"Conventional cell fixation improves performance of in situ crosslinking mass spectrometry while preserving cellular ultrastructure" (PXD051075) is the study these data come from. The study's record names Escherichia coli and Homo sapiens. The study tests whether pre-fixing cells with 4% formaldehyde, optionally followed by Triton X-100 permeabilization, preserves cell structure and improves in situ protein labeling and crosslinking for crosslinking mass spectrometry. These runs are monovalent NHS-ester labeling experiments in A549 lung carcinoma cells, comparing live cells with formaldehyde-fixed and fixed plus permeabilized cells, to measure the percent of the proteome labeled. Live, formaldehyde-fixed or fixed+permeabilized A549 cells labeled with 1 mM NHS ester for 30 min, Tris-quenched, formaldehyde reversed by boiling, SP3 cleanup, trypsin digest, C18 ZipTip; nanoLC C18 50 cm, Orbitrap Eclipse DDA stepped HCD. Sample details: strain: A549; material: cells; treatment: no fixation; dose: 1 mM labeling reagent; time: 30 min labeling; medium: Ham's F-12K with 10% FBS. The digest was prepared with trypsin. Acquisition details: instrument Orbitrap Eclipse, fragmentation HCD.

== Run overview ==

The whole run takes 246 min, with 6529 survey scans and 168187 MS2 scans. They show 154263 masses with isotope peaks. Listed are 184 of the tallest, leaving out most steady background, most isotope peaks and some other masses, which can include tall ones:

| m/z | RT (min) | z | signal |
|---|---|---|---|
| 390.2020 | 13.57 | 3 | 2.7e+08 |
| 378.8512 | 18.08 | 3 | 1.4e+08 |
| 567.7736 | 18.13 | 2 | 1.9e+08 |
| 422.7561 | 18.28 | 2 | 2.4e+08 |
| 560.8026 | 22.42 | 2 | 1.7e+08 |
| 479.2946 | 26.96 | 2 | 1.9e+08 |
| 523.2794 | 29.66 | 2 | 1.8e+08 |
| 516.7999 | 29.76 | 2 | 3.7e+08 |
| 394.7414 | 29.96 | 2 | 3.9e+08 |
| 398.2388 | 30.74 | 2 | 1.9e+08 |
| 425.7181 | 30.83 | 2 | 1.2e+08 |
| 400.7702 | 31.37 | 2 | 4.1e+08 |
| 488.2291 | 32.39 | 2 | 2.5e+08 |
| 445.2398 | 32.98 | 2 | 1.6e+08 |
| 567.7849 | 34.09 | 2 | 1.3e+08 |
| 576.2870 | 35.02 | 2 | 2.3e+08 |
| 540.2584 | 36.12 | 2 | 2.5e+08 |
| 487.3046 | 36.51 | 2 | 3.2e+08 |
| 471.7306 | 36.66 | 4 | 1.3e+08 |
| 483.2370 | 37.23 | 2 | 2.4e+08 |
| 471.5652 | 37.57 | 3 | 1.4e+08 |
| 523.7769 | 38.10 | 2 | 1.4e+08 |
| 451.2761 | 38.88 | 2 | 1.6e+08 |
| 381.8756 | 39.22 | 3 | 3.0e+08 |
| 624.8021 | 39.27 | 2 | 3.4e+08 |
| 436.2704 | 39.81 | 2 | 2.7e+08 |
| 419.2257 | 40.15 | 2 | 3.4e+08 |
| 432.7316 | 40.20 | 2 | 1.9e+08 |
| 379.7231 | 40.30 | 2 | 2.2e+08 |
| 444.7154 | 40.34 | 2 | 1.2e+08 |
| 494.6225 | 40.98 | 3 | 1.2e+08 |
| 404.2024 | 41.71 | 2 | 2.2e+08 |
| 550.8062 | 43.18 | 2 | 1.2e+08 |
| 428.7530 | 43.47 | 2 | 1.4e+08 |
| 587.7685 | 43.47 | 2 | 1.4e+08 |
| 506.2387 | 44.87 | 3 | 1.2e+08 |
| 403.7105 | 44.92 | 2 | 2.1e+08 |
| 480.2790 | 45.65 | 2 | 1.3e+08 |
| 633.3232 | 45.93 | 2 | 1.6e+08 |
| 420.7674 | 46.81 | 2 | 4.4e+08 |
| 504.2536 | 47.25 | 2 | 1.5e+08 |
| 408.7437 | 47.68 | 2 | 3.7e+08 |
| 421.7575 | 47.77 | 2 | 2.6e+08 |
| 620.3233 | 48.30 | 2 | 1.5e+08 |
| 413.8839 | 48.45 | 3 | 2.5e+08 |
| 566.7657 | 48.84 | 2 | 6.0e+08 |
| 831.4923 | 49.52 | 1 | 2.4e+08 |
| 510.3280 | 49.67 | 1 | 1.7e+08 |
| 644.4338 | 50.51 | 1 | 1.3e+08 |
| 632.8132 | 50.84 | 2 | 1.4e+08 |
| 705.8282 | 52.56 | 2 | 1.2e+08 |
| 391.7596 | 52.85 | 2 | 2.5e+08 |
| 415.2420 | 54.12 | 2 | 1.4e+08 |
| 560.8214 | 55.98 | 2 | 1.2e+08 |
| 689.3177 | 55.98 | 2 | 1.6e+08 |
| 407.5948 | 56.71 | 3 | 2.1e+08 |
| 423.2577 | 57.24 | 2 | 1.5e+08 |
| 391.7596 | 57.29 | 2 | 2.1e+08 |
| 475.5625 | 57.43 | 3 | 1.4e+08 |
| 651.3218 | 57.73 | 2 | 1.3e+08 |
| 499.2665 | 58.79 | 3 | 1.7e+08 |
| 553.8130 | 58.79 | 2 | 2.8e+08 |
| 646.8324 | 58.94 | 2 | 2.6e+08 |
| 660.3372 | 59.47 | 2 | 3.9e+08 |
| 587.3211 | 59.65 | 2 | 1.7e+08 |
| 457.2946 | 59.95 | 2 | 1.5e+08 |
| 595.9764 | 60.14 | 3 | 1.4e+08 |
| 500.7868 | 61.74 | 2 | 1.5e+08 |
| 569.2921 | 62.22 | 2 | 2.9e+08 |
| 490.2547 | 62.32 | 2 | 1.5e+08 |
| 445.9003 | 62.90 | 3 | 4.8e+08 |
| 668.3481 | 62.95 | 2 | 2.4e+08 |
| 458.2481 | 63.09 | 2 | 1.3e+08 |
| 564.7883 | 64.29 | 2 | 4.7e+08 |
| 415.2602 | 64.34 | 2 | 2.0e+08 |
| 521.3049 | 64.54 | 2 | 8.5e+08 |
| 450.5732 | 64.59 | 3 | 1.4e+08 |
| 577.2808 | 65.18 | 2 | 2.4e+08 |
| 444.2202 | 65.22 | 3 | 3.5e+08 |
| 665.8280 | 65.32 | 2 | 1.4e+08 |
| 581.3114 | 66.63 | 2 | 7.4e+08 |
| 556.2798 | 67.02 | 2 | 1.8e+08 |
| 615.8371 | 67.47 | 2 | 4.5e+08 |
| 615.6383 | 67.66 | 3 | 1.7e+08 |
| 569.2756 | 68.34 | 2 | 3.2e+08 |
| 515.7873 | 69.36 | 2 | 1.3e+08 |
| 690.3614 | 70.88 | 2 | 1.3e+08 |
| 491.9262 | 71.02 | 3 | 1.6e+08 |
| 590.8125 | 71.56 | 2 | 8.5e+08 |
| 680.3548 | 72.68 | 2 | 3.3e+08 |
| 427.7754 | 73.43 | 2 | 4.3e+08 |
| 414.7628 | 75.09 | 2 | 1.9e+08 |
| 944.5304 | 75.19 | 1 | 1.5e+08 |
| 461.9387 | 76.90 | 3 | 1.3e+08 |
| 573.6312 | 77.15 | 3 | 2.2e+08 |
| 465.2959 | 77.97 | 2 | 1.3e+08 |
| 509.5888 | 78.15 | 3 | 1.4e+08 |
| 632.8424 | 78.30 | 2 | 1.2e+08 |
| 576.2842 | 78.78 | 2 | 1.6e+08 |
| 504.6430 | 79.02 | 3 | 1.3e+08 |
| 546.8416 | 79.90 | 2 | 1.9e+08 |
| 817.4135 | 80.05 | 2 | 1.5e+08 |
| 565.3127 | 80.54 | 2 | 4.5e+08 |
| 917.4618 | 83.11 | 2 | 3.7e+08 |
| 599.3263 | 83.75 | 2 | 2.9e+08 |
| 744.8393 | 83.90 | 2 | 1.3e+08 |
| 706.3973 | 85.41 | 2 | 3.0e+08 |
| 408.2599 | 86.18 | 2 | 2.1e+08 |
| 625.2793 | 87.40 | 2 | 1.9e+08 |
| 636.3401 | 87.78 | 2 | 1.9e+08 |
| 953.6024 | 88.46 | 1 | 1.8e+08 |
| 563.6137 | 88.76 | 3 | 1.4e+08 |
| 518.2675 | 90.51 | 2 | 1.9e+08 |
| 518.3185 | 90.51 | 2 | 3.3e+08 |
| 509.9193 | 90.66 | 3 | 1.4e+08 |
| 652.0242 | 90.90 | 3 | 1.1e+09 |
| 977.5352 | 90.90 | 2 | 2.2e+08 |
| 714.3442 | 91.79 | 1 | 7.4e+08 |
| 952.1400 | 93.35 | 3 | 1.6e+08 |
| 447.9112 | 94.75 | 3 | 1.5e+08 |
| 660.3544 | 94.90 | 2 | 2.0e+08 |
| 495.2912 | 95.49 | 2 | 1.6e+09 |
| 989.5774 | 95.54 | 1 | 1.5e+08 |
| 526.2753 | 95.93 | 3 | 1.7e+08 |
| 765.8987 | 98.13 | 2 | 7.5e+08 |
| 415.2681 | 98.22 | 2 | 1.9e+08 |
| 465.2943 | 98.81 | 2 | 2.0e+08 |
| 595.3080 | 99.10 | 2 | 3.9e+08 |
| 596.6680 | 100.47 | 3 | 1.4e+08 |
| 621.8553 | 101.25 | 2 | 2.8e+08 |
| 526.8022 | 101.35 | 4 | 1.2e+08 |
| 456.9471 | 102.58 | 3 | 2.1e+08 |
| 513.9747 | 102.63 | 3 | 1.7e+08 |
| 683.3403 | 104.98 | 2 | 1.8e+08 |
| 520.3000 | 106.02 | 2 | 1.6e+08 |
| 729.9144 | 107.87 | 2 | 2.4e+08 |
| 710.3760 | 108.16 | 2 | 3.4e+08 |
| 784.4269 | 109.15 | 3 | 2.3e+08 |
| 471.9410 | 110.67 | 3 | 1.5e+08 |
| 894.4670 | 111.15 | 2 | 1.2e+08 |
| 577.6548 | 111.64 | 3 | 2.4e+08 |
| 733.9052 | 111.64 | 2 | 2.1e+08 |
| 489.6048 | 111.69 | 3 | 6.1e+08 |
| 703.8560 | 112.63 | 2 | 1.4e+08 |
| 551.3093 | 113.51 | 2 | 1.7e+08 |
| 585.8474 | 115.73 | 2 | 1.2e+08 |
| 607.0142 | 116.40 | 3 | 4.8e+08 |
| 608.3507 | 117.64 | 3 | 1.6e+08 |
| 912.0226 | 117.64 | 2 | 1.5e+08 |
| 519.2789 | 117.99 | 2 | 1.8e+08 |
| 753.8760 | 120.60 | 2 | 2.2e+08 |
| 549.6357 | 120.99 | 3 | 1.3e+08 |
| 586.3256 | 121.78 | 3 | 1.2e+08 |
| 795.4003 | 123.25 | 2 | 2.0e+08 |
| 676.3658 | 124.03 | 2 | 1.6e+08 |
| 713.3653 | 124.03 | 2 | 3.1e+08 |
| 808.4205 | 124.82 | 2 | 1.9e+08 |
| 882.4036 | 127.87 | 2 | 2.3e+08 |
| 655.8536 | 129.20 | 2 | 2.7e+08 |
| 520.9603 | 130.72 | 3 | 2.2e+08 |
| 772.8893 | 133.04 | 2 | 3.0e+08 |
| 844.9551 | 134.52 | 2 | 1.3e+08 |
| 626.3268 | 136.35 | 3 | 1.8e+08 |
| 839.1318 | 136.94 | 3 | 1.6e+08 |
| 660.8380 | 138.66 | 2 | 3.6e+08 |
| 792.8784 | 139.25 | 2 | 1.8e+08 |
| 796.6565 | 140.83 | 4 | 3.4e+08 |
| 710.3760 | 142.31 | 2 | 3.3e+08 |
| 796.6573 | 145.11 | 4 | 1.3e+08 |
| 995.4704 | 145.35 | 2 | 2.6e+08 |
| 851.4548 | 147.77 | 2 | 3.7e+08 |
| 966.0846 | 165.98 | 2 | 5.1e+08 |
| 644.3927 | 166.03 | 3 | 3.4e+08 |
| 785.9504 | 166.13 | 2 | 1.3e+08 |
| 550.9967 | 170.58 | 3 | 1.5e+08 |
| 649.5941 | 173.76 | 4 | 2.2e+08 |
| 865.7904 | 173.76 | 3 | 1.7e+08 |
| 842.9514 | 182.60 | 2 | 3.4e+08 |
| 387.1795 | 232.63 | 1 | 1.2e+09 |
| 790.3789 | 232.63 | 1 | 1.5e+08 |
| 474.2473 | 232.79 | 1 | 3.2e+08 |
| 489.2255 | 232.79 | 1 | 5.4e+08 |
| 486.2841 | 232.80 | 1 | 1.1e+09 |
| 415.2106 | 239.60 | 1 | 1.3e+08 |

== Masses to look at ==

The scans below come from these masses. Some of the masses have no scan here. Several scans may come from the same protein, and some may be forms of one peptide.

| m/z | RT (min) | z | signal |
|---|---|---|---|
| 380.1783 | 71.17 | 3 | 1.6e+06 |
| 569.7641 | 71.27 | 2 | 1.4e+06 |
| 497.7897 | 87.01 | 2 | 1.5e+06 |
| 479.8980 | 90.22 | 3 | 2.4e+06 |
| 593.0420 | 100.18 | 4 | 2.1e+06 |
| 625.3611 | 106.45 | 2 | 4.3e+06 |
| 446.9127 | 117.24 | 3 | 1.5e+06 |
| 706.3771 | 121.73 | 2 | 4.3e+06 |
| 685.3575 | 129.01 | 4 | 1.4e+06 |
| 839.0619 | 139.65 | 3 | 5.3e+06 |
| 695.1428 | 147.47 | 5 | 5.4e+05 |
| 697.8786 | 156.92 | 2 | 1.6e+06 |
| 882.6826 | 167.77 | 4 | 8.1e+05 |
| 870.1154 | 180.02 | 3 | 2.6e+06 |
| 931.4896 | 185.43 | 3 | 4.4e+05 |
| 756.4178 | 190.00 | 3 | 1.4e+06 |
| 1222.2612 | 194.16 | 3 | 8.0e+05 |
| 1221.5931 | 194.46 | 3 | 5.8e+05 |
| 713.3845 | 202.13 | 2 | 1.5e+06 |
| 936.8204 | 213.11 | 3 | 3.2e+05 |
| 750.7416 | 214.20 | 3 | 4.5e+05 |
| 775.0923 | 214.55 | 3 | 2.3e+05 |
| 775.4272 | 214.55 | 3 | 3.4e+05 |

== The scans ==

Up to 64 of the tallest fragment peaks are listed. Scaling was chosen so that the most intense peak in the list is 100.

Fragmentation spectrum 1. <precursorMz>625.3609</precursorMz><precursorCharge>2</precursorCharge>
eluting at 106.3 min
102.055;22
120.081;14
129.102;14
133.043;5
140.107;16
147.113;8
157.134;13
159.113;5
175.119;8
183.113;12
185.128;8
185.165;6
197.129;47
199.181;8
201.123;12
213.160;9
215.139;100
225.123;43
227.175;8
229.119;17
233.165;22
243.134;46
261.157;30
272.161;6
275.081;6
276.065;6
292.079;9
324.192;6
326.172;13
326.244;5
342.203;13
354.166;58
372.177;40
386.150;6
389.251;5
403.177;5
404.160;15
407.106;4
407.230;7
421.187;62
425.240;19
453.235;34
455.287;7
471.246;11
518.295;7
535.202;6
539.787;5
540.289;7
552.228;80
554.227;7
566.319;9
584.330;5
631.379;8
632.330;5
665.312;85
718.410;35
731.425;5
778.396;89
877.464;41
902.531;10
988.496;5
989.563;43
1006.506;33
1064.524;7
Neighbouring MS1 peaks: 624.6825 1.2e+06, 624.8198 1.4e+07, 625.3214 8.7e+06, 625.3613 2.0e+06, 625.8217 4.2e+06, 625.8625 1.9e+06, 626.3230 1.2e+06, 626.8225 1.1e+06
Interpretation: LFSK(prop)SIETLR
ID confidence: possible, 40%
Other contenders: something unlisted - possible, 60%
Source protein: SUMO-activating enzyme subunit 2 (UBA2, Q9UBT2), if the peptide is right
Assigned peaks:
ion	m/z
Imm-E	102.055
Imm-F	120.081
y1	175.119
a2	233.165
b2	261.157
y3	389.251
y4	518.295
y5	631.379
y6	718.410
y7	902.531
y8	989.563

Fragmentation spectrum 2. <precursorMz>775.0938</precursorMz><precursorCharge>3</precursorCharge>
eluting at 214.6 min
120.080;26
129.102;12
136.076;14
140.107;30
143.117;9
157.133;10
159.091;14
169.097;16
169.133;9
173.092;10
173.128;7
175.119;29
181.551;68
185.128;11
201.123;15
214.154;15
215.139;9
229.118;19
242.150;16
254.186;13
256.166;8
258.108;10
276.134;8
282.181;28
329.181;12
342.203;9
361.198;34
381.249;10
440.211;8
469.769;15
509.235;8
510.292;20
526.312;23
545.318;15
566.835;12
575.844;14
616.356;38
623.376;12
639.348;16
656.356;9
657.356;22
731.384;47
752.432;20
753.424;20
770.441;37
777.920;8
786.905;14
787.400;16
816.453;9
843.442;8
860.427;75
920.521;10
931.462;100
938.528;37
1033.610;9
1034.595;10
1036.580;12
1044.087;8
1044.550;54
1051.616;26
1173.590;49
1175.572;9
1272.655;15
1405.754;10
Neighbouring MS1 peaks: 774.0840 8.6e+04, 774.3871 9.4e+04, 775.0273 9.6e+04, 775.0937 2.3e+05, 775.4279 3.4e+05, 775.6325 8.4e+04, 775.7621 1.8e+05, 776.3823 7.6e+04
Interpretation: QLSQSLLPAIVELAEDAK(prop)WR
ID confidence: probable, 90%
Other contenders: none
Source protein: Serine/threonine-protein phosphatase 2A 65 kDa regulatory subunit A alpha isoform (PPP2R1A, P30153) (or a close relative)
Assigned peaks:
ion	m/z
AI-CO internal	157.133
Imm-W	159.091
PA internal	169.097
LS-CO internal	173.128
y1	175.119
AI internal	185.128
LS internal	201.123
a2	214.154
VE internal	229.118
b2	242.150
AK(prop) internal	256.166
LPA internal	282.181
b3	329.181
IVE internal	342.203
y2	361.198
PAIV internal	381.249
b4-NH3	440.211
PAIVE internal	510.292
y3	545.318
y4	616.356
PAIVEL internal	623.376
b6-H2O	639.348
b6	657.356
y5	731.384
b7-H2O	752.432
b7	770.441
y6	860.427
b9-H2O	920.521
y7	931.462
b9	938.528
b10-H2O	1033.610
b10-NH3	1034.595
y8	1044.550
b10	1051.616
y9	1173.590
y10	1272.655

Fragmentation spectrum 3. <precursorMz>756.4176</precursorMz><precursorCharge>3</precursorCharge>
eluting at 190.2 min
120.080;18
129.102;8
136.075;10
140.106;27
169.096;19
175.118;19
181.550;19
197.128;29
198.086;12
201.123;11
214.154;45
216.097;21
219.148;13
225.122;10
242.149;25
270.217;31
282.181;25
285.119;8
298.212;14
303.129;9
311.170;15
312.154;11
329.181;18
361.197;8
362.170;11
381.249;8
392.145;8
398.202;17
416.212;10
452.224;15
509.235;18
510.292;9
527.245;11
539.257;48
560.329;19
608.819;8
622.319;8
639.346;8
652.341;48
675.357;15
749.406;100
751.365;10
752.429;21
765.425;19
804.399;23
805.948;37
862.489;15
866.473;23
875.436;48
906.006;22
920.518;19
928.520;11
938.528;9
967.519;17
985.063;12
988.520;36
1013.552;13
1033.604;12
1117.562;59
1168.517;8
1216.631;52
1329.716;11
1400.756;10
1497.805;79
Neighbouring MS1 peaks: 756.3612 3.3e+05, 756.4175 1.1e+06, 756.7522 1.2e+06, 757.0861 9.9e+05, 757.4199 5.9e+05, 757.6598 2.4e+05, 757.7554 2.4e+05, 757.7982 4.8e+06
Compared with scan 2, this peptide measures about 56.03 Da lighter. Shared peaks include scan 2's b2, b3, b9, y1 and y2. Moved by the same mass: that scan's y4 to 560.329, y5 to 675.357, y6 to 804.399, y7 to 875.436, y8 to 988.520.
Interpretation: QLSQSLLPAIVELAEDAKWR
ID confidence: confident, 99%
Other contenders: none
Source protein: Serine/threonine-protein phosphatase 2A 65 kDa regulatory subunit A alpha isoform (PPP2R1A, P30153) (or a close relative)
Assigned peaks:
ion	m/z
PA internal	169.096
y1	175.118
SQ-H2O internal	198.086
LS internal	201.123
a2	214.154
SQ internal	216.097
b2-NH3	225.122
b2	242.149
LPA internal	282.181
SQS-H2O internal	285.119
SQS internal	303.129
b3-H2O	311.170
b3-NH3	312.154
b3	329.181
y2	361.197
PAIV internal	381.249
LSQS internal	416.212
PAIVE internal	510.292
b5-NH3	527.245
y4	560.329
y10^2	608.819
b6-H2O	639.346
y5	675.357
y13^2	749.406
b7-H2O	752.429
y6	804.399
y14^2	805.948
y15^2	862.489
y7	875.436
y16^2	906.006
b9-H2O	920.518
b9	938.528
y8	988.520
y18^2	1013.552
b10-H2O	1033.604
y9	1117.562
y10	1216.631
y11	1329.716
y12	1400.756
y13	1497.805
Likely also present: VFDFELSSQDMTTLLSYNR, charge 3, m/z 756.03; its peaks: b3 362.170, y3 452.224, b4 509.235, y4 539.257, y5 652.341, b6 751.365, y6 765.425, y7 866.473, y8 967.519, b10 1168.517

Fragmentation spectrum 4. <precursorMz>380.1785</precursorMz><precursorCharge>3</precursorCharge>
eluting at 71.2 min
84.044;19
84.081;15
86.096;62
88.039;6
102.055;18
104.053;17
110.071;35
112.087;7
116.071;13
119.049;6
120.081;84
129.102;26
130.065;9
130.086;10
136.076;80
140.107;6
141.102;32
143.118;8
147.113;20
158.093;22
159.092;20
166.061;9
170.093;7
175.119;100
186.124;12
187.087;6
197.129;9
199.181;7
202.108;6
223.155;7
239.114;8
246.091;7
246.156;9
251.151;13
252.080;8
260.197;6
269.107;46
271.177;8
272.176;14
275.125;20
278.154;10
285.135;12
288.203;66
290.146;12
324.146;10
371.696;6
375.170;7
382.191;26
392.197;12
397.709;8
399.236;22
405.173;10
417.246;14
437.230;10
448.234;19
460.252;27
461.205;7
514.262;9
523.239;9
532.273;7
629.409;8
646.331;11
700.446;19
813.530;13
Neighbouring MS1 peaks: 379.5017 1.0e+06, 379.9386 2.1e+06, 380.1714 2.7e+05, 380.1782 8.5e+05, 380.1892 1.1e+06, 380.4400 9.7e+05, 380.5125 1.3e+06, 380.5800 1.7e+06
Interpretation: MHIFSMNMK
ID confidence: confident, 99%
Other contenders: none
Source protein: SUMO-activating enzyme subunit 2 (UBA2, Q9UBT2)
Assigned peaks:
ion	m/z
Imm-K-NH3	84.081
Imm-L/I	86.096
Imm-M	104.053
Imm-H	110.071
Imm-F	120.081
y1-H2O	129.102
y1-NH3	130.086
y1	147.113
b2	269.107
y2	278.154
y3-NH3	375.170
b3	382.191
y3	392.197
y4	523.239

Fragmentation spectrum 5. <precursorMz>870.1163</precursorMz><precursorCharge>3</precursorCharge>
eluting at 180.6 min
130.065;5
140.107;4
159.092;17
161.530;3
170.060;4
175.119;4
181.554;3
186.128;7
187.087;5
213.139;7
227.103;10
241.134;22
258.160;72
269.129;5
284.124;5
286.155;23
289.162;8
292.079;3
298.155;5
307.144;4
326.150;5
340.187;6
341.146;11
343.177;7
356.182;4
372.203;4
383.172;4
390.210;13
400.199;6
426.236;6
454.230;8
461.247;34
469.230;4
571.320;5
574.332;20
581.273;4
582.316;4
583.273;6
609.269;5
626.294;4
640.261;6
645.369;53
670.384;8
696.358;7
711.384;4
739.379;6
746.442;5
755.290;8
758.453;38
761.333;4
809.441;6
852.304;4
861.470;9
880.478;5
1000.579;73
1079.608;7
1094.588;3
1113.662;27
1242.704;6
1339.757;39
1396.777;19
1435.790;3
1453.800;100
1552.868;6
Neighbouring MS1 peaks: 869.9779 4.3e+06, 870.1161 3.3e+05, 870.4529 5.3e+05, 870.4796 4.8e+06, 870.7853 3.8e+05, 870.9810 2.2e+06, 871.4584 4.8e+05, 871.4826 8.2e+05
Interpretation: MC(cam)LAADVPLIESGTAGYLGQVTTIK
ID confidence: possible, 60%
Other contenders: something unlisted - possible, 40%
Source protein: SUMO-activating enzyme subunit 2 (UBA2, Q9UBT2), if the peptide is right
Assigned peaks:
ion	m/z
b2	292.079
y7	746.442
b7	761.333
y10	1079.608
Likely also present: WVGGPEIELIAIATGGR, charge 2, m/z 869.98; its peaks: y1 175.119, b2 286.155, y3 289.162, b3 343.177, y4 390.210, b4 400.199, y5 461.247, y6 574.332, b6 626.294, y7 645.369, b7 739.379, y8 758.453, y10 1000.579, b10 1094.588, y11 1113.662, y12 1242.704, y13 1339.757, y14 1396.777, y15 1453.800, y16 1552.868

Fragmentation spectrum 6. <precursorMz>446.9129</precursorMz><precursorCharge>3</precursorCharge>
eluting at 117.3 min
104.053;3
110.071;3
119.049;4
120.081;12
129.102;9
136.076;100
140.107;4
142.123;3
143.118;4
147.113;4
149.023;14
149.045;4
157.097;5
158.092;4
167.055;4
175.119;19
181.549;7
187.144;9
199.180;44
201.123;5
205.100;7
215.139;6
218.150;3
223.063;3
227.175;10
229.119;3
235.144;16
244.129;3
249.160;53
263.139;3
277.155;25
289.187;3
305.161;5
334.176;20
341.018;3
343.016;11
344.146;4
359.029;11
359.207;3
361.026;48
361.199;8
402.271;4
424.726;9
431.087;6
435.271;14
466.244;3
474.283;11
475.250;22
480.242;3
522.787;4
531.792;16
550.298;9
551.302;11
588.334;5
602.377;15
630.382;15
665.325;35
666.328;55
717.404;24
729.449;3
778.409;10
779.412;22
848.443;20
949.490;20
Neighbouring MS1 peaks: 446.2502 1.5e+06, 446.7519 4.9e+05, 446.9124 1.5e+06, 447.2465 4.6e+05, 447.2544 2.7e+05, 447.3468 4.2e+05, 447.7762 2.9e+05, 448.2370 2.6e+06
Interpretation: YLLTMDKLWR
ID confidence: confident, 99%
Other contenders: none
Source protein: SUMO-activating enzyme subunit 2 (UBA2, Q9UBT2)
Assigned peaks:
ion	m/z
Imm-M	104.053
Imm-Y	136.076
y1-NH3	158.092
y1	175.119
LT-CO internal	187.144
LT internal	215.139
DK internal	244.129
a2	249.160
b2	277.155
y5^2	359.207
y2	361.199
y6^2	424.726
y7-H2O^2	466.244
y3	474.283
y7^2	475.250
y8-H2O^2	522.787
y8^2	531.792
y9^2	588.334
y4	602.377
y5	717.404
y6	848.443
y7	949.490
Likely also present: LLDDLFR, charge 2, m/z 446.25; its peaks: b2 227.175, y3 435.271, y4 550.298, y5 665.325, y6 778.409

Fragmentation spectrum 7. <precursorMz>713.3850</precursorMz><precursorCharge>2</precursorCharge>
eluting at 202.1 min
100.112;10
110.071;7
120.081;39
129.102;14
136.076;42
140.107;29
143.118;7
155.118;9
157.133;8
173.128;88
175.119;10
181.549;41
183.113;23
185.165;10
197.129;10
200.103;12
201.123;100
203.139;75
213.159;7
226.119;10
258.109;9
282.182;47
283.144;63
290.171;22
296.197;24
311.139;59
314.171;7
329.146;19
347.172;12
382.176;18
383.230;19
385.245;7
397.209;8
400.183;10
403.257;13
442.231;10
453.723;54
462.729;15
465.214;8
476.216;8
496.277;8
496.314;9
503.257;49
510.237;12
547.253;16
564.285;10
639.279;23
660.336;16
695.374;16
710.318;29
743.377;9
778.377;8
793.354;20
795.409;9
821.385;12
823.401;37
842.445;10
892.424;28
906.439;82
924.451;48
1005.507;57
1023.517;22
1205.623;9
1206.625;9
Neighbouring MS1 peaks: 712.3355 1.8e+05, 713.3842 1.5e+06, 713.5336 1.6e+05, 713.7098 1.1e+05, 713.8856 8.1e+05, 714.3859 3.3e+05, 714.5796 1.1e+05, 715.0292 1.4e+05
Interpretation: YFAQEALTVLSLA
ID confidence: confident, 99%
Other contenders: none
Source protein: Serine/threonine-protein phosphatase 2A 65 kDa regulatory subunit A alpha isoform (PPP2R1A, P30153)
Assigned peaks:
ion	m/z
Imm-F	120.081
Imm-Y	136.076
TV-CO internal	173.128
TV-H2O internal	183.113
VL-CO internal	185.165
AQ internal	200.103
TV internal	201.123
y2	203.139
VL internal	213.159
QE internal	258.109
a2	283.144
y3	290.171
b2	311.139
EAL internal	314.171
AQE internal	329.146
FAQ internal	347.172
b3	382.176
y4-H2O	385.245
AQEA internal	400.183
y4	403.257
QEAL internal	442.231
FAQE internal	476.216
b4	510.237
b5	639.279
b6	710.318
a7	795.409
b7	823.401
b8-H2O	906.439
b8	924.451
b9-H2O	1005.507
b9	1023.517
b11-H2O	1205.623
b11-H2O+i	1206.625

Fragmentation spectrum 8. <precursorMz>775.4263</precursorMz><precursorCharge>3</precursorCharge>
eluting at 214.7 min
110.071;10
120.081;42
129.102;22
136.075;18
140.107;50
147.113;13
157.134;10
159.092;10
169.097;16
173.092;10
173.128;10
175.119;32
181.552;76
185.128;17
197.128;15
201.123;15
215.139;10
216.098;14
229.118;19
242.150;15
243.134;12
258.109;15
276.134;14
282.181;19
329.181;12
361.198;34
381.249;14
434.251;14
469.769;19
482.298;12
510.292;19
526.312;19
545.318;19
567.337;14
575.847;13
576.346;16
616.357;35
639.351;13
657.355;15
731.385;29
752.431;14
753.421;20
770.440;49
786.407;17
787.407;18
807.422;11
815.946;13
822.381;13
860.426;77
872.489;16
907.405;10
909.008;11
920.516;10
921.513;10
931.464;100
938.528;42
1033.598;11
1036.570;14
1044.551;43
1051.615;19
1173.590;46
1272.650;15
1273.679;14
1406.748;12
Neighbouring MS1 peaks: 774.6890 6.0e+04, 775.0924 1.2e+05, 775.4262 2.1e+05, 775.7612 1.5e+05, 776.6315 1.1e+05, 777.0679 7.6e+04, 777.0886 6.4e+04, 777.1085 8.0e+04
Interpretation: QLSQSLLPAIVELAEDAK(prop)WR isolated at M+1
ID confidence: probable, 90%
Other contenders: none
Source protein: Serine/threonine-protein phosphatase 2A 65 kDa regulatory subunit A alpha isoform (PPP2R1A, P30153) (or a close relative)
Assigned peaks:
ion	m/z
AI-CO internal	157.134
Imm-W	159.092
PA internal	169.097
LS-CO internal	173.128
y1	175.119
AI internal	185.128
LS internal	201.123
EL-CO internal	215.139
SQ internal	216.098
VE internal	229.118
b2	242.150
EL internal	243.134
LPA internal	282.181
b3	329.181
y2	361.198
PAIV internal	381.249
PAIVE internal	510.292
y3	545.318
y4	616.357
b6-H2O	639.351
b6	657.355
y5	731.385
b7-H2O	752.431
b7-NH3	753.421
b7	770.440
y6	860.426
b9-H2O	920.516
b9-H2O+i	921.513
y7	931.464
b9	938.528
b10-H2O	1033.598
y8	1044.551
b10	1051.615
y9	1173.590
y10	1272.650

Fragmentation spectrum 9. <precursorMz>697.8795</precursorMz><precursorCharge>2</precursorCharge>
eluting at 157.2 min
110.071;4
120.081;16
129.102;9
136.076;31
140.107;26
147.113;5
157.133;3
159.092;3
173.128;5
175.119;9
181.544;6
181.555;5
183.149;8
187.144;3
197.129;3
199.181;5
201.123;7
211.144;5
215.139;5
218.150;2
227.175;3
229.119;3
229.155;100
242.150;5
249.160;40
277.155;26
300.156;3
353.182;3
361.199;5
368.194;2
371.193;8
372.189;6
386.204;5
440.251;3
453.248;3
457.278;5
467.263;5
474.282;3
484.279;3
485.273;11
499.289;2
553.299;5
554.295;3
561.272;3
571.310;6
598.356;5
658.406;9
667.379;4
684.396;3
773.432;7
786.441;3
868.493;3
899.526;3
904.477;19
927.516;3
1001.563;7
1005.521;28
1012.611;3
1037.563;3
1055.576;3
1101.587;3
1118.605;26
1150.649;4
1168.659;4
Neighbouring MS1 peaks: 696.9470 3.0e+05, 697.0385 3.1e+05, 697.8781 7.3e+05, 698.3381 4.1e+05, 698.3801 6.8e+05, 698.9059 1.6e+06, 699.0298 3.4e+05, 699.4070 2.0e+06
Relative to scan 6, the neutral mass is about 56.03 Da heavier. Shared peaks include that scan's b2, y1, y2 and y3. Moved by the same mass: that scan's y4 to 658.406, y5 to 773.432, y6 to 904.477, y7 to 1005.521.
Interpretation: YLLTMDK(prop)LWR
ID confidence: probable, 90%
Other contenders: none
Source protein: SUMO-activating enzyme subunit 2 (UBA2, Q9UBT2)
Assigned peaks:
ion	m/z
Imm-Y	136.076
Imm-W	159.092
y1	175.119
a2	249.160
b2	277.155
y2	361.199
y3	474.282
y4	658.406
y5	773.432
y6	904.477
y7	1005.521
y8-NH3	1101.587
y8	1118.605

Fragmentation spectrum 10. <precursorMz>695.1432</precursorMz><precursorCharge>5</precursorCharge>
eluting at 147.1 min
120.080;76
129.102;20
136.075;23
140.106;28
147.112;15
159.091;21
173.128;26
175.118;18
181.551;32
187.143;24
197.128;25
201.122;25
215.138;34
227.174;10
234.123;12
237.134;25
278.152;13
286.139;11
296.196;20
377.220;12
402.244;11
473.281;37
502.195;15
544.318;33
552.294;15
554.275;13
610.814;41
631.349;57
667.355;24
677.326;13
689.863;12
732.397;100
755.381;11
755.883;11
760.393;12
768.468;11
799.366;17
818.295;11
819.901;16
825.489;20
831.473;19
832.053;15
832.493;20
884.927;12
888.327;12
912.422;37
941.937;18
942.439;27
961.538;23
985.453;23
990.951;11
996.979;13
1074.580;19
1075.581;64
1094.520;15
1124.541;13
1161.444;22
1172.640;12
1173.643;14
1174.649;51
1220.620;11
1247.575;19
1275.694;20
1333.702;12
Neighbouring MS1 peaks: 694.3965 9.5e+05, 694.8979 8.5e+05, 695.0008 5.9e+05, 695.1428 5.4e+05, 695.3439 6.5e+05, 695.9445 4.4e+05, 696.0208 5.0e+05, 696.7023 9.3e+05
Interpretation: VHLAEKGDGAELIWDKDDPSAMDFVTSAANLR
ID confidence: probable, 90%
Other contenders: none
Source protein: SUMO-activating enzyme subunit 2 (UBA2, Q9UBT2)
Assigned peaks:
ion	m/z
Imm-F	120.080
Imm-W	159.091
y1	175.118
b2	237.134
y3	402.244
y4	473.281
PSAMD internal	502.195
y5	544.318
b11^2	554.275
b12^2	610.814
y6	631.349
b13^2	667.355
y7	732.397
b14^2	760.393
b23^3	832.053
b18^2	996.979
b21^2	1124.541
b12	1220.620
b23^2	1247.575
b13	1333.702

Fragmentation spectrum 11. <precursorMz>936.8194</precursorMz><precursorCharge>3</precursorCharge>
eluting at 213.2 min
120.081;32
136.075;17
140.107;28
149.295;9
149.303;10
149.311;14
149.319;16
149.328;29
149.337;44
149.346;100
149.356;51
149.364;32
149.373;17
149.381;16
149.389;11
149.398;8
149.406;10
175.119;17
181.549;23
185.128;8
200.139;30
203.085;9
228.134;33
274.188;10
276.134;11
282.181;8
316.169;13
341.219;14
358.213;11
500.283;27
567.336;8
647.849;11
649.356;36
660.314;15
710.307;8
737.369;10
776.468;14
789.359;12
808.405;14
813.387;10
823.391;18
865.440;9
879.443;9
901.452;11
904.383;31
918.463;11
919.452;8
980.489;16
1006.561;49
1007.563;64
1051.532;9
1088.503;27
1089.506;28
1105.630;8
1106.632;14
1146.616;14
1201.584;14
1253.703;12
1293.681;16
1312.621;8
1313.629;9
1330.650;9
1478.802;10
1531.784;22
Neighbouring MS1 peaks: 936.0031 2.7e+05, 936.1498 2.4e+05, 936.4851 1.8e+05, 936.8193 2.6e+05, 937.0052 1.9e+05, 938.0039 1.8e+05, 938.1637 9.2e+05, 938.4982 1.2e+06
Interpretation: DNTIEHLLPLFLAQLK(prop)DEC(cam)PEVR isolated at M+2
ID confidence: probable, 85%
Other contenders: DNTIEHLLPLFLAQ(deam)LK(prop)DEC(cam)PEVR isolated at M+1 - unlikely, 5%
Source protein: Serine/threonine-protein phosphatase 2A 65 kDa regulatory subunit A alpha isoform (PPP2R1A, P30153)
Assigned peaks under the best match:
ion	m/z
Imm-F	120.081
y1	175.119
y2	274.188
PLF internal	358.213
y4	500.283
y5	660.314
b6	710.307
y6	789.359
b7	823.391
y7	904.383
b8-H2O	918.463
b8-NH3	919.452
y8	1088.503
y8+i	1089.506
b10	1146.616
y9	1201.584
b11	1293.681
y10-NH3	1312.621
y10-NH3+i	1313.629

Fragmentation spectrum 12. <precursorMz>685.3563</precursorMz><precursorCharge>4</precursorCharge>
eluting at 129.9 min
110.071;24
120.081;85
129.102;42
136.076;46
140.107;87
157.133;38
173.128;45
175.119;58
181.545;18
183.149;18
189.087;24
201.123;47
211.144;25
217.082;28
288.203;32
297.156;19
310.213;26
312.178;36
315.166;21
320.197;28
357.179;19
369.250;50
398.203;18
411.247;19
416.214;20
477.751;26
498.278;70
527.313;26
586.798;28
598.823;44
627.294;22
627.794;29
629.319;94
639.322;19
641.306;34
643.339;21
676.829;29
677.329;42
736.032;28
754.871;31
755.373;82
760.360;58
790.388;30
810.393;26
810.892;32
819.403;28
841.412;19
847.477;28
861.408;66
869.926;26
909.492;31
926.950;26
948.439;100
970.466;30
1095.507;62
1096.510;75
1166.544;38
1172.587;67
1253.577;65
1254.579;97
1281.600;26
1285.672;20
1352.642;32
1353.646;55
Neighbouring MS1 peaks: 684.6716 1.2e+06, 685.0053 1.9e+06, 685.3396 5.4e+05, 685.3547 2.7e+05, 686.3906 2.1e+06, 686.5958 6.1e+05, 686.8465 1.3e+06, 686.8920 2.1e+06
Interpretation: ALK(prop)YFLQATHVQPDDIGAHMNVGR isolated at M+1
ID confidence: possible, 40%
Other contenders: something unlisted - possible, 60%
Source protein: Protein O-mannosyl-transferase TMTC3 (TMTC3, Q6ZXV5), if the peptide is right
Assigned peaks:
ion	m/z
Imm-H	110.071
Imm-F	120.081
Imm-Y	136.076
a2	157.133
y1	175.119
y6^2	357.179
b3	369.250
y9^2	477.751
y12^2	641.306
y20^3	736.032
y14^2	754.871
y14^2+i	755.373
y21^3	790.388
y8	841.412
y11-H2O	1166.544
y12	1281.600

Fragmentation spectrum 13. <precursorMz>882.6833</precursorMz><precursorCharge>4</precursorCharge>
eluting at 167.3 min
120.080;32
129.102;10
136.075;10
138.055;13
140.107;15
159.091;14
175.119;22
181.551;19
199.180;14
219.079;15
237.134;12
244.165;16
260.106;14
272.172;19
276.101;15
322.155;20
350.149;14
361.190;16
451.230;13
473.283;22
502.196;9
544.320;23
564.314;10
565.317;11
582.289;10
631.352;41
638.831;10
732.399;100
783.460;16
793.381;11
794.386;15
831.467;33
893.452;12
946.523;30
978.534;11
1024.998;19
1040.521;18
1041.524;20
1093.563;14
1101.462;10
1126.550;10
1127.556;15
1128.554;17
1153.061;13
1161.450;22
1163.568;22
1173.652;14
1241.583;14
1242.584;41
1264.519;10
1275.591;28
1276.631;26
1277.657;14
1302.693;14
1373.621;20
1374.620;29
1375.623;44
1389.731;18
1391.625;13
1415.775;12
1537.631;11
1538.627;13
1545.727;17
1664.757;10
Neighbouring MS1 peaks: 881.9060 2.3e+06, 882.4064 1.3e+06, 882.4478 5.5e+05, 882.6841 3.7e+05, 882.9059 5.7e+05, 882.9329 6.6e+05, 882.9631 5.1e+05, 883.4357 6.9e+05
Interpretation: VHLAEK(prop)GDGAELIWDKDDPSAMDFVTSAANLR
ID confidence: unlikely, 35%
Other contenders: something unlisted - likely, 65%
Source protein: SUMO-activating enzyme subunit 2 (UBA2, Q9UBT2), if the peptide is right
Assigned peaks:
ion	m/z
Imm-F	120.080
Imm-W	159.091
y1	175.119
b2	237.134
HLAE internal	451.230
y4	473.283
PSAMD internal	502.196
y5	544.320
b11^2	582.289
y6	631.352
b12^2	638.831
y7	732.399
y8	831.467
y9	978.534
b18^2	1024.998
y10	1093.563
b11	1163.568
b23^2	1275.591
b13	1389.731
y28-NH3^2	1545.727

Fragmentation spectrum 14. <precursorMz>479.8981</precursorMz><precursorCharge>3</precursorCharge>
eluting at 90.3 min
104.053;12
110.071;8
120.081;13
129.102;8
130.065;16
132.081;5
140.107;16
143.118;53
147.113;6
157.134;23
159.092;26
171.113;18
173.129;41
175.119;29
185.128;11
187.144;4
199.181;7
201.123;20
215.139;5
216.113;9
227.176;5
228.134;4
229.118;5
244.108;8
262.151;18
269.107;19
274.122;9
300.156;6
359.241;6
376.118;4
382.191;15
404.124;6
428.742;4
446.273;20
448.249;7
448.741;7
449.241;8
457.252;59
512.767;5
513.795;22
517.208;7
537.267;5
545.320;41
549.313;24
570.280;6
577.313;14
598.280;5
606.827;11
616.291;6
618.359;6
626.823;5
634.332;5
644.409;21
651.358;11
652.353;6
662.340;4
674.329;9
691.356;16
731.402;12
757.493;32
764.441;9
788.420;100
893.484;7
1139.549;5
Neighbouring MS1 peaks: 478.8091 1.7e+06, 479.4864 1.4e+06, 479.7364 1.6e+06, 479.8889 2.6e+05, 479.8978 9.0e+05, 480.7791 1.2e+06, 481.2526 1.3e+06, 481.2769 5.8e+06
Compared with scan 4, the neutral mass is about 299.16 Da heavier. Shared peaks include that scan's b2 and b3. Moved by the same mass: scan 4's y1 to 446.273 (y3 here), y2 to 577.313 (y4 here), y3 to 691.356 (y5 here).
Interpretation: MHIFSMNMK(prop)SR
ID confidence: probable, 90%
Other contenders: none
Source protein: SUMO-activating enzyme subunit 2 (UBA2, Q9UBT2)
Assigned peaks:
ion	m/z
Imm-M	104.053
Imm-H	110.071
Imm-F	120.081
y1	175.119
y2	262.151
b2	269.107
b3	382.191
y3	446.273
y4	577.313
b5-H2O	598.280
b5	616.291
y5-NH3	674.329
y5	691.356

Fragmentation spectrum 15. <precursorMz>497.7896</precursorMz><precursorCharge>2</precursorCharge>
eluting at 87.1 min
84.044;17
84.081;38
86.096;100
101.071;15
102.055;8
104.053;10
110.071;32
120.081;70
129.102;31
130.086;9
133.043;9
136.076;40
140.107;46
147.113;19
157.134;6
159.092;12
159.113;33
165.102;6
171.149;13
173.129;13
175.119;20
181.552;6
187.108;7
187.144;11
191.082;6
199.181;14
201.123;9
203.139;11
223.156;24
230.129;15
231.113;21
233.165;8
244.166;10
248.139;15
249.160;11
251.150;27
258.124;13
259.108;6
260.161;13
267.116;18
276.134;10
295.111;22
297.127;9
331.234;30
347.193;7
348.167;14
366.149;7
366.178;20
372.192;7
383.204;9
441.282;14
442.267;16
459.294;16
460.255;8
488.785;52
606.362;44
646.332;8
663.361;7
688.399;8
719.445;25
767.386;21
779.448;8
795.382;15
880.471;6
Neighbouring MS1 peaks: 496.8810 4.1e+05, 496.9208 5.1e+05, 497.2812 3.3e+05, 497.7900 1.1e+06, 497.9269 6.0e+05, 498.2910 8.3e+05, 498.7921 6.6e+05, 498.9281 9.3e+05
Interpretation: QFLFQK(prop)K
ID confidence: probable, 90%
Other contenders: none
Source protein: SUMO-activating enzyme subunit 2 (UBA2, Q9UBT2)
Assigned peaks:
ion	m/z
Imm-Q-NH3	84.044
Imm-K-NH3	84.081
Imm-L/I	86.096
a1	101.071
Imm-F	120.081
y1-H2O	129.102
y1-NH3	130.086
y1	147.113
a2	248.139
b2-H2O	258.124
b2-NH3	259.108
b2	276.134
y2	331.234
b3-NH3	372.192
y3-H2O	441.282
y3-NH3	442.267
y3	459.294
FQK(prop) internal	460.255
p-H2O^2	488.785
y4	606.362
b5-H2O	646.332
y5	719.445

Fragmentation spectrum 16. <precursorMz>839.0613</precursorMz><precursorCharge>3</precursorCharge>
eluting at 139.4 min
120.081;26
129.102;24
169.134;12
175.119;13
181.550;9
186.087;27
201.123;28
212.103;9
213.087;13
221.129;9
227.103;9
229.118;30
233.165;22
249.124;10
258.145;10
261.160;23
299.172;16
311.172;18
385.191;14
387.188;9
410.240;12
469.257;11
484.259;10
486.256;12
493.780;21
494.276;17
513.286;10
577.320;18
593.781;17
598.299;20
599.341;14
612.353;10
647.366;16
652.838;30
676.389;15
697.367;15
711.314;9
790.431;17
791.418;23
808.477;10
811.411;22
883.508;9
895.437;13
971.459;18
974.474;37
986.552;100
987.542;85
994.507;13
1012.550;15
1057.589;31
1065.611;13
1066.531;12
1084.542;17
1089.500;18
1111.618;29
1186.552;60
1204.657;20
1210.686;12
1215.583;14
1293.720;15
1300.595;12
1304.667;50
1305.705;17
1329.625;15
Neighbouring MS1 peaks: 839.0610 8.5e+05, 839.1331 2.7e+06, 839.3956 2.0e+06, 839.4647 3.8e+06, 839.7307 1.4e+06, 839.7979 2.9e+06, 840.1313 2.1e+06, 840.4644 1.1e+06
Interpretation: ANIVAYHDSIMNPDYNVEFFR
ID confidence: confident, 99%
Other contenders: none
Source protein: SUMO-activating enzyme subunit 2 (UBA2, Q9UBT2)
Assigned peaks:
ion	m/z
Imm-F	120.081
y1	175.119
b2	186.087
b3	299.172
y3	469.257
y9^2	593.781
y4	598.299
y5	697.367
y6	811.411
b9	971.459
y7	974.474
b10-H2O	1066.531
b10	1084.542
y8	1089.500
y9	1186.552
b11	1215.583
y10	1300.595
b12	1329.625
Likely also present: VETGVLKPGMVVTFAPVNVTTEVK, charge 3, m/z 839.13; its peaks: b2 229.118, b4 387.188, b5 486.256, y5 577.320, b6 599.341, y6 676.389, y7 790.431, y9 986.552, b10 1012.550, y10 1057.589, b11 1111.618, y11 1204.657, b12 1210.686, y12 1305.705

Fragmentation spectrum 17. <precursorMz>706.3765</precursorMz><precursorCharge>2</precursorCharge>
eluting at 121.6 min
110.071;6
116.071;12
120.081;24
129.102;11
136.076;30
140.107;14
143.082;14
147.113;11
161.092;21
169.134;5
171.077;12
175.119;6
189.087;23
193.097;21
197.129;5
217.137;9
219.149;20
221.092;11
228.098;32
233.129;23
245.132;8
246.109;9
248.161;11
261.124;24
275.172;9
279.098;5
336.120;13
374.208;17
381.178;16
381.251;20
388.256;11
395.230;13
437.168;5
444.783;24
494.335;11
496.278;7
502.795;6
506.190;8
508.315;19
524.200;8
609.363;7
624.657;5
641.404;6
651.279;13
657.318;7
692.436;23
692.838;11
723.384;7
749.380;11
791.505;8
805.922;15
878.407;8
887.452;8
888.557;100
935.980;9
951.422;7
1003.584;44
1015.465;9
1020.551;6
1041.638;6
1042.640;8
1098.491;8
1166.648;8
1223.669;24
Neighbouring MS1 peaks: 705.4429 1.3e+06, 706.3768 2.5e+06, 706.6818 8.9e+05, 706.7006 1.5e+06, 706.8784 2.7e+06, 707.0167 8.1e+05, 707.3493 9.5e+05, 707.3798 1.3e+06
Interpretation: STGYDPVK(prop)LFTK
ID confidence: probable, 90%
Other contenders: none
Source protein: SUMO-activating enzyme subunit 2 (UBA2, Q9UBT2)
Assigned peaks:
ion	m/z
Imm-F	120.081
y1-H2O	129.102
Imm-Y	136.076
y1	147.113
a2	161.092
PV-CO internal	169.134
b2-H2O	171.077
b2	189.087
GY-CO internal	193.097
PV internal	197.129
GY internal	221.092
b3-H2O	228.098
b3	246.109
y2	248.161
YD internal	279.098
GYD internal	336.120
PVK(prop) internal	381.251
y3	395.230
TGYD internal	437.168
y7^2	444.783
PVK(prop)L internal	494.335
DPVK(prop) internal	496.278
b5-H2O	506.190
y4	508.315
b5	524.200
PVK(prop)LF internal	641.404
y5	692.436
y6	791.505
y7	888.557
y8	1003.584
y9	1166.648
y10	1223.669

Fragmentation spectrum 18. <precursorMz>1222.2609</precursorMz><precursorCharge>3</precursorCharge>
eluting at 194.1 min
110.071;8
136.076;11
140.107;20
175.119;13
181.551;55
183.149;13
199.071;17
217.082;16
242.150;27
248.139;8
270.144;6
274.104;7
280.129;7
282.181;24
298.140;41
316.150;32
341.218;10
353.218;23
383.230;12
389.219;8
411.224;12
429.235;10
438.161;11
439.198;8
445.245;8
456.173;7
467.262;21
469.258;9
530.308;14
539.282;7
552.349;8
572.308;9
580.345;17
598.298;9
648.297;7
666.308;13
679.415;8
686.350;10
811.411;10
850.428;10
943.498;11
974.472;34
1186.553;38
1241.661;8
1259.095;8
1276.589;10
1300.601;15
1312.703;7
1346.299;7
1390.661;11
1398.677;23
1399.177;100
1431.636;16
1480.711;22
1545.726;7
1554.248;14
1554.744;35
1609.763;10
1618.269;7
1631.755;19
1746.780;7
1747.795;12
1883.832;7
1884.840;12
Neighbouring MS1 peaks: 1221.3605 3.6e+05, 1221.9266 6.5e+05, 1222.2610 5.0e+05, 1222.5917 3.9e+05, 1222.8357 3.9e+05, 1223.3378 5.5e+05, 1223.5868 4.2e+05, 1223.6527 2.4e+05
Interpretation: ESVLQFYPK(prop)AN(deam)IVAYHDSIMNPDYNVEFFR isolated at M+1
ID confidence: likely, 65%
Other contenders: ESVLQFYPK(prop)ANIVAYHDSIMNPDYNVEFFR isolated at M+2 - unlikely, 25%
Source protein: SUMO-activating enzyme subunit 2 (UBA2, Q9UBT2)
Assigned peaks under the best match:
ion	m/z
Imm-H	110.071
Imm-Y	136.076
y1	175.119
b2-H2O	199.071
b2	217.082
LQ internal	242.150
PK(prop) internal	282.181
b3-H2O	298.140
b3	316.150
VLQ internal	341.218
PK(prop)A internal	353.218
LQF internal	389.219
b4-H2O	411.224
b4	429.235
QFY internal	439.198
YPK(prop) internal	445.245
y3	469.258
b5-H2O	539.282
y4	598.298
b6-H2O	686.350
y6	811.411
y7	974.472
y9	1186.553
y10	1300.601
y23-NH3^2	1390.661
y23^2	1399.177
y11	1431.636
y24^2	1480.711
y25-NH3^2	1545.726
y25^2	1554.248
y25^2+i	1554.744
y26-NH3^2	1609.763
y26^2	1618.269
y13	1631.755
y14	1746.780
y14+i	1747.795
y15	1883.832
y15+i	1884.840

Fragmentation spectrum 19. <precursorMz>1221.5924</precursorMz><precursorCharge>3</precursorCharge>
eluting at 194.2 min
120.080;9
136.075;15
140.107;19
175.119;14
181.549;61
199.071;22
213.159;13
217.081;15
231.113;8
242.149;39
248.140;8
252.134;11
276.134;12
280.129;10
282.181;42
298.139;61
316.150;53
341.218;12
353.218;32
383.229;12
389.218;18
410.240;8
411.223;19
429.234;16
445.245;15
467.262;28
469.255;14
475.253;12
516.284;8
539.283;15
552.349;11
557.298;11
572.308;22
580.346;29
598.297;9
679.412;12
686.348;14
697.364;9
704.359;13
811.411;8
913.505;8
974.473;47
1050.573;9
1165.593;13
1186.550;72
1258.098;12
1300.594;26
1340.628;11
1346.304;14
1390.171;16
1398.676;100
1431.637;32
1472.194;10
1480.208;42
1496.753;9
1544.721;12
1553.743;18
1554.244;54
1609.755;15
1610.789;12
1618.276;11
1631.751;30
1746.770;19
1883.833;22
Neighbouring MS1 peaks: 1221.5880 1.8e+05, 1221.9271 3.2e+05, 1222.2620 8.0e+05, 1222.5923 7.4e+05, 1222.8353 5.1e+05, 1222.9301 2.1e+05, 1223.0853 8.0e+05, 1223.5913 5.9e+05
Compared with scan 16, the neutral mass is about 1147.59 Da heavier. Recurring here: that scan's y1, y3, y4, y5, y6, y7, y9 and y10.
Interpretation: ESVLQFYPK(prop)ANIVAYHDSIMNPDYNVEFFR
ID confidence: probable, 90%
Other contenders: none
Source protein: SUMO-activating enzyme subunit 2 (UBA2, Q9UBT2)
Assigned peaks:
ion	m/z
Imm-F	120.080
Imm-Y	136.075
y1	175.119
b2-H2O	199.071
VL internal	213.159
b2	217.081
LQ internal	242.149
QF-CO internal	248.140
QF internal	276.134
PK(prop) internal	282.181
b3-H2O	298.139
b3	316.150
VLQ internal	341.218
PK(prop)A internal	353.218
LQF internal	389.218
b4-H2O	411.223
b4	429.234
YPK(prop) internal	445.245
PK(prop)AN internal	467.262
y3	469.255
YPK(prop)A internal	516.284
b5-H2O	539.283
b5	557.298
PK(prop)ANI internal	580.346
y4	598.297
PK(prop)ANIV internal	679.412
b6-H2O	686.348
y5	697.364
b6	704.359
y6	811.411
y7	974.473
y9	1186.550
y21^2	1258.098
y10	1300.594
y23-NH3^2	1390.171
y23^2	1398.676
y11	1431.637
y24^2	1480.208
y12	1544.721
y25^2	1553.743
y25^2+i	1554.244
y13	1631.751
y14	1746.770
y15	1883.833

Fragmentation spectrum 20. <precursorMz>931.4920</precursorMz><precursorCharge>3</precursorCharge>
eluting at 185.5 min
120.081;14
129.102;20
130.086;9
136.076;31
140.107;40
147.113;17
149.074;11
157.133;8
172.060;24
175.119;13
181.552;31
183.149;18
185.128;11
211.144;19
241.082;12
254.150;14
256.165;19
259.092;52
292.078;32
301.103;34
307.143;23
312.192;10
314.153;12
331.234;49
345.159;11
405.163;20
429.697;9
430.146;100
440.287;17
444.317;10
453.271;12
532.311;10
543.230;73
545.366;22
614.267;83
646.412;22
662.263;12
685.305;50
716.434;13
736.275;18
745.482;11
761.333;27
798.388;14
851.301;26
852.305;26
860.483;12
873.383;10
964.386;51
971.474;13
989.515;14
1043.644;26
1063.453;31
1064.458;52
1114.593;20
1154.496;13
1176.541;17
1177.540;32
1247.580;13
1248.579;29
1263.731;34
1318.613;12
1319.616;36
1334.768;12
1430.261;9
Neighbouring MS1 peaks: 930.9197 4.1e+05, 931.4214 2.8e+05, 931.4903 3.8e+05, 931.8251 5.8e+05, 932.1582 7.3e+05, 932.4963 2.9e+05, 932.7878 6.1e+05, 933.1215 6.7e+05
Interpretation: MC(cam)LAADVPLIESGTAGYLGQVTTIK(prop)K
ID confidence: probable, 90%
Other contenders: none
Source protein: SUMO-activating enzyme subunit 2 (UBA2, Q9UBT2)
Assigned peaks:
ion	m/z
y1-H2O	129.102
y1-NH3	130.086
Imm-Y	136.076
y1	147.113
LAA internal	256.165
b2	292.078
y2	331.234
C(cam)LA internal	345.159
b3	405.163
y3	444.317
PLIE internal	453.271
y4	545.366
y5	646.412
b6	662.263
y6	745.482
b7	761.333
b9	971.474
y9	1043.644
y11	1263.731
y12	1334.768

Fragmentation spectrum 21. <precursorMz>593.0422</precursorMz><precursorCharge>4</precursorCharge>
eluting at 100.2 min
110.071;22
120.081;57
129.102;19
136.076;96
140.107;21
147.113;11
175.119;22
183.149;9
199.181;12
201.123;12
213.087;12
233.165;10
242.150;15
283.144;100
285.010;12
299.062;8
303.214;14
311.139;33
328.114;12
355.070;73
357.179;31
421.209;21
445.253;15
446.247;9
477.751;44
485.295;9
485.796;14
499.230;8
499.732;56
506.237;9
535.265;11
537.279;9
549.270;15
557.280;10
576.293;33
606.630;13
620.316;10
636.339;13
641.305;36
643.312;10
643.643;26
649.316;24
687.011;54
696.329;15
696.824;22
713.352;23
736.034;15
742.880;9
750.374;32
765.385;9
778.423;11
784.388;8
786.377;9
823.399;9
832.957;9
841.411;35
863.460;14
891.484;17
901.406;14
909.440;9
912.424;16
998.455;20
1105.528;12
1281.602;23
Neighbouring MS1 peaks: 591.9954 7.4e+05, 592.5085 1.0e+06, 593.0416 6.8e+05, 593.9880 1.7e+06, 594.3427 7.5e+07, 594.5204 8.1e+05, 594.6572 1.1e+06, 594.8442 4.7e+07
Interpretation: YFLQATHVQPDDIGAHMNVGR
ID confidence: confident, 99%
Other contenders: none
Source protein: Protein O-mannosyl-transferase TMTC3 (TMTC3, Q6ZXV5)
Assigned peaks:
ion	m/z
Imm-H	110.071
Imm-F	120.081
Imm-Y	136.076
y1	175.119
PD internal	213.087
LQ internal	242.150
a2	283.144
b2	311.139
PDD internal	328.114
y6^2	357.179
y8^2	421.209
y4	445.253
y9^2	477.751
y10^2	535.265
y15^3	549.270
y5	576.293
y17^3	606.630
y12^2	641.305
y18^3	649.316
y19^3	687.011
y6-NH3	696.329
y13-NH3^2	696.824
y6	713.352
y20^3	736.034
y7	784.388
y15^2	823.399
y8	841.411
y17^2	909.440
y12	1281.602

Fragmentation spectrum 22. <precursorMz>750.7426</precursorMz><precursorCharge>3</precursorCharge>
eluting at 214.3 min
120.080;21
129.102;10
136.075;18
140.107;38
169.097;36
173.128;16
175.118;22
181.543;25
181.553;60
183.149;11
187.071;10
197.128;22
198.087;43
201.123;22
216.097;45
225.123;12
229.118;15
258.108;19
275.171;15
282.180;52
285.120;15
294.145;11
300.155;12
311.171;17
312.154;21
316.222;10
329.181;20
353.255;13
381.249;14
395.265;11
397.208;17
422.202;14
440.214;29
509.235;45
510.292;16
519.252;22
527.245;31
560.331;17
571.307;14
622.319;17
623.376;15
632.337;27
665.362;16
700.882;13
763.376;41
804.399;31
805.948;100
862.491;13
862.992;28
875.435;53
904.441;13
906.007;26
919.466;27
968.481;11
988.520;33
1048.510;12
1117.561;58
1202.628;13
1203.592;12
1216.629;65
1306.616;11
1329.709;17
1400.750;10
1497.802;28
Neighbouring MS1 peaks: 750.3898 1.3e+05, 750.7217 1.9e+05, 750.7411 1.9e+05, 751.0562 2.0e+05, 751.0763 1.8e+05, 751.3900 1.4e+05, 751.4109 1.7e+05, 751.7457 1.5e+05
Compared with scan 3, this peptide measures about 17.03 Da lighter. Recurring here: that scan's y9, y10, y11, y12, y13, y14^2, y15^2 and y16^2. Shifted by that mass: that scan's b2 to 225.123, b3 to 312.154.
Interpretation: (pyro)-QLSQSLLPAIVELAEDAKWR
ID confidence: confident, 99%
Other contenders: none
Source protein: Serine/threonine-protein phosphatase 2A 65 kDa regulatory subunit A alpha isoform (PPP2R1A, P30153) (or a close relative)
Assigned peaks:
ion	m/z
PA internal	169.097
y1	175.118
DA internal	187.071
a2	197.128
SQ-H2O internal	198.087
SQ internal	216.097
b2	225.123
VE internal	229.118
LPA internal	282.180
b3-H2O	294.145
LSQ-H2O internal	311.171
b3	312.154
LSQ internal	329.181
PAIV internal	381.249
LLPA internal	395.265
b4-H2O	422.202
b4	440.214
b5-H2O	509.235
PAIVE internal	510.292
b5	527.245
y4	560.331
b6-H2O	622.319
PAIVEL internal	623.376
y11^2	665.362
y12^2	700.882
y6	804.399
y14^2	805.948
y15^2	862.491
y7	875.435
y16^2	906.007
y8	988.520
y9	1117.561
y10	1216.629
y11	1329.709
y12	1400.750
y13	1497.802
Likely also present: ISDGVVLFIDAAEGVMLNTER, charge 3, m/z 750.39; its peaks: b2 201.123, y4 519.252, b6 571.307, y5 632.337, y6 763.376, y8 919.466, y9 1048.510

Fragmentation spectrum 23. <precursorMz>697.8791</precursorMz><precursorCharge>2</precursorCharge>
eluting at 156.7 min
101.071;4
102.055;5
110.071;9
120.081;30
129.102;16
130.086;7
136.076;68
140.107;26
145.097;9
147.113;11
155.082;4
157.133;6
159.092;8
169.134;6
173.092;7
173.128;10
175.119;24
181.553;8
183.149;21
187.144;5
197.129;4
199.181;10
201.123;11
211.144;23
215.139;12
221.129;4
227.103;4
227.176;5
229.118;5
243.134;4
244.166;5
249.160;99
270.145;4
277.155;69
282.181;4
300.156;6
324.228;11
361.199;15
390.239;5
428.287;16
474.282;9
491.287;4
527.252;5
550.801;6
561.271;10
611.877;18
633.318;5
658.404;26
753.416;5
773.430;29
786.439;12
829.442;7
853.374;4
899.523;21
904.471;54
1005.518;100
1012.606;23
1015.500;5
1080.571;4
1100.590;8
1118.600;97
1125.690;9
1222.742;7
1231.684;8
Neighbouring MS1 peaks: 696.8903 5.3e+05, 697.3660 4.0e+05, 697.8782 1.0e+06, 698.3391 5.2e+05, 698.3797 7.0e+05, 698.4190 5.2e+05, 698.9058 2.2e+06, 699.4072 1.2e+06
The same precursor as scan 9. Recurring here: that scan's y1, y2, y3, y4, y5, y6, y7 and y8.
Interpretation: YLLTMDK(prop)LWR
ID confidence: probable, 90%
Other contenders: none
Source protein: SUMO-activating enzyme subunit 2 (UBA2, Q9UBT2)
Assigned peaks:
ion	m/z
Imm-Y	136.076
Imm-W	159.092
y1	175.119
LT-CO internal	187.144
LT-H2O internal	197.129
LL-CO internal	199.181
LT internal	215.139
LL internal	227.176
a2	249.160
b2	277.155
DK(prop) internal	300.156
y2	361.199
b3	390.239
y3	474.282
b4	491.287
y8-H2O^2	550.801
y4	658.404
y5	773.430
y6	904.471
y7	1005.518
y8-H2O	1100.590
y8	1118.600
y9	1231.684

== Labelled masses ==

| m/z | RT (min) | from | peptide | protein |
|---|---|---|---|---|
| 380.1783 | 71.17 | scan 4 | MHIFSMNMK | UBA2 |
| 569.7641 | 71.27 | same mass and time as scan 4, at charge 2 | MHIFSMNMK | UBA2 |
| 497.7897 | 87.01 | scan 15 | QFLFQK(prop)K | UBA2 |
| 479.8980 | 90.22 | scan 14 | MHIFSMNMK(prop)SR | UBA2 |
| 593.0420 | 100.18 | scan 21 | YFLQATHVQPDDIGAHMNVGR | TMTC3 |
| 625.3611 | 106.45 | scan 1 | LFSK(prop)SIETLR (only a guess) | UBA2, if the peptide is right |
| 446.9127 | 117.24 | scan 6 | YLLTMDKLWR | UBA2 |
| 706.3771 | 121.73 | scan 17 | STGYDPVK(prop)LFTK | UBA2 |
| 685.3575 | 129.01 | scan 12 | ALK(prop)YFLQATHVQPDDIGAHMNVGR isolated at M+1 (only a guess) | TMTC3, if the peptide is right |
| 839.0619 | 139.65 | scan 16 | ANIVAYHDSIMNPDYNVEFFR | UBA2 |
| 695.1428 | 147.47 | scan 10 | VHLAEKGDGAELIWDKDDPSAMDFVTSAANLR | UBA2 |
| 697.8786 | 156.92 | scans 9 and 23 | YLLTMDK(prop)LWR | UBA2 |
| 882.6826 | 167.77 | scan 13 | VHLAEK(prop)GDGAELIWDKDDPSAMDFVTSAANLR (only a guess) | UBA2, if the peptide is right |
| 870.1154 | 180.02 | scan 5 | MC(cam)LAADVPLIESGTAGYLGQVTTIK (uncertain) | UBA2, if the peptide is right |
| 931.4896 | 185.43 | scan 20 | MC(cam)LAADVPLIESGTAGYLGQVTTIK(prop)K | UBA2 |
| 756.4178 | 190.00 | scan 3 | QLSQSLLPAIVELAEDAKWR | PPP2R1A (or a close relative) |
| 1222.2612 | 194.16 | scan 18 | ESVLQFYPK(prop)AN(deam)IVAYHDSIMNPDYNVEFFR isolated at M+1 (uncertain) | UBA2 |
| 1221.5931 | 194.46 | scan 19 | ESVLQFYPK(prop)ANIVAYHDSIMNPDYNVEFFR | UBA2 |
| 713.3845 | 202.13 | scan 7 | YFAQEALTVLSLA | PPP2R1A |
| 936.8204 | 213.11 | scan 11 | DNTIEHLLPLFLAQLK(prop)DEC(cam)PEVR isolated at M+2 | PPP2R1A |
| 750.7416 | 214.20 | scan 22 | (pyro)-QLSQSLLPAIVELAEDAKWR | PPP2R1A (or a close relative) |
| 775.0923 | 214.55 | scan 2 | QLSQSLLPAIVELAEDAK(prop)WR | PPP2R1A (or a close relative) |
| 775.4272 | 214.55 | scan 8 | QLSQSLLPAIVELAEDAK(prop)WR isolated at M+1 | PPP2R1A (or a close relative) |

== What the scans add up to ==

- Scans 2, 3, 7, 8, 11 and 22: 3 peptides of Serine/threonine-protein phosphatase 2A 65 kDa regulatory subunit A alpha isoform (PPP2R1A, P30153). These scans cover residues 359-381, 399-418 and 577-589 of its 589 residues. 1 of the peptides could also come from a close relative.
- Scans 4, 6, 9, 10, 14, 15, 16, 17, 18, 19, 20 and 23: 9 peptides of SUMO-activating enzyme subunit 2 (UBA2, Q9UBT2). These scans cover residues 60-66, 78-107, 128-153, 246-257, 265-274 and 331-373 of its 640 residues. Scans 1, 5 and 13 may belong here too.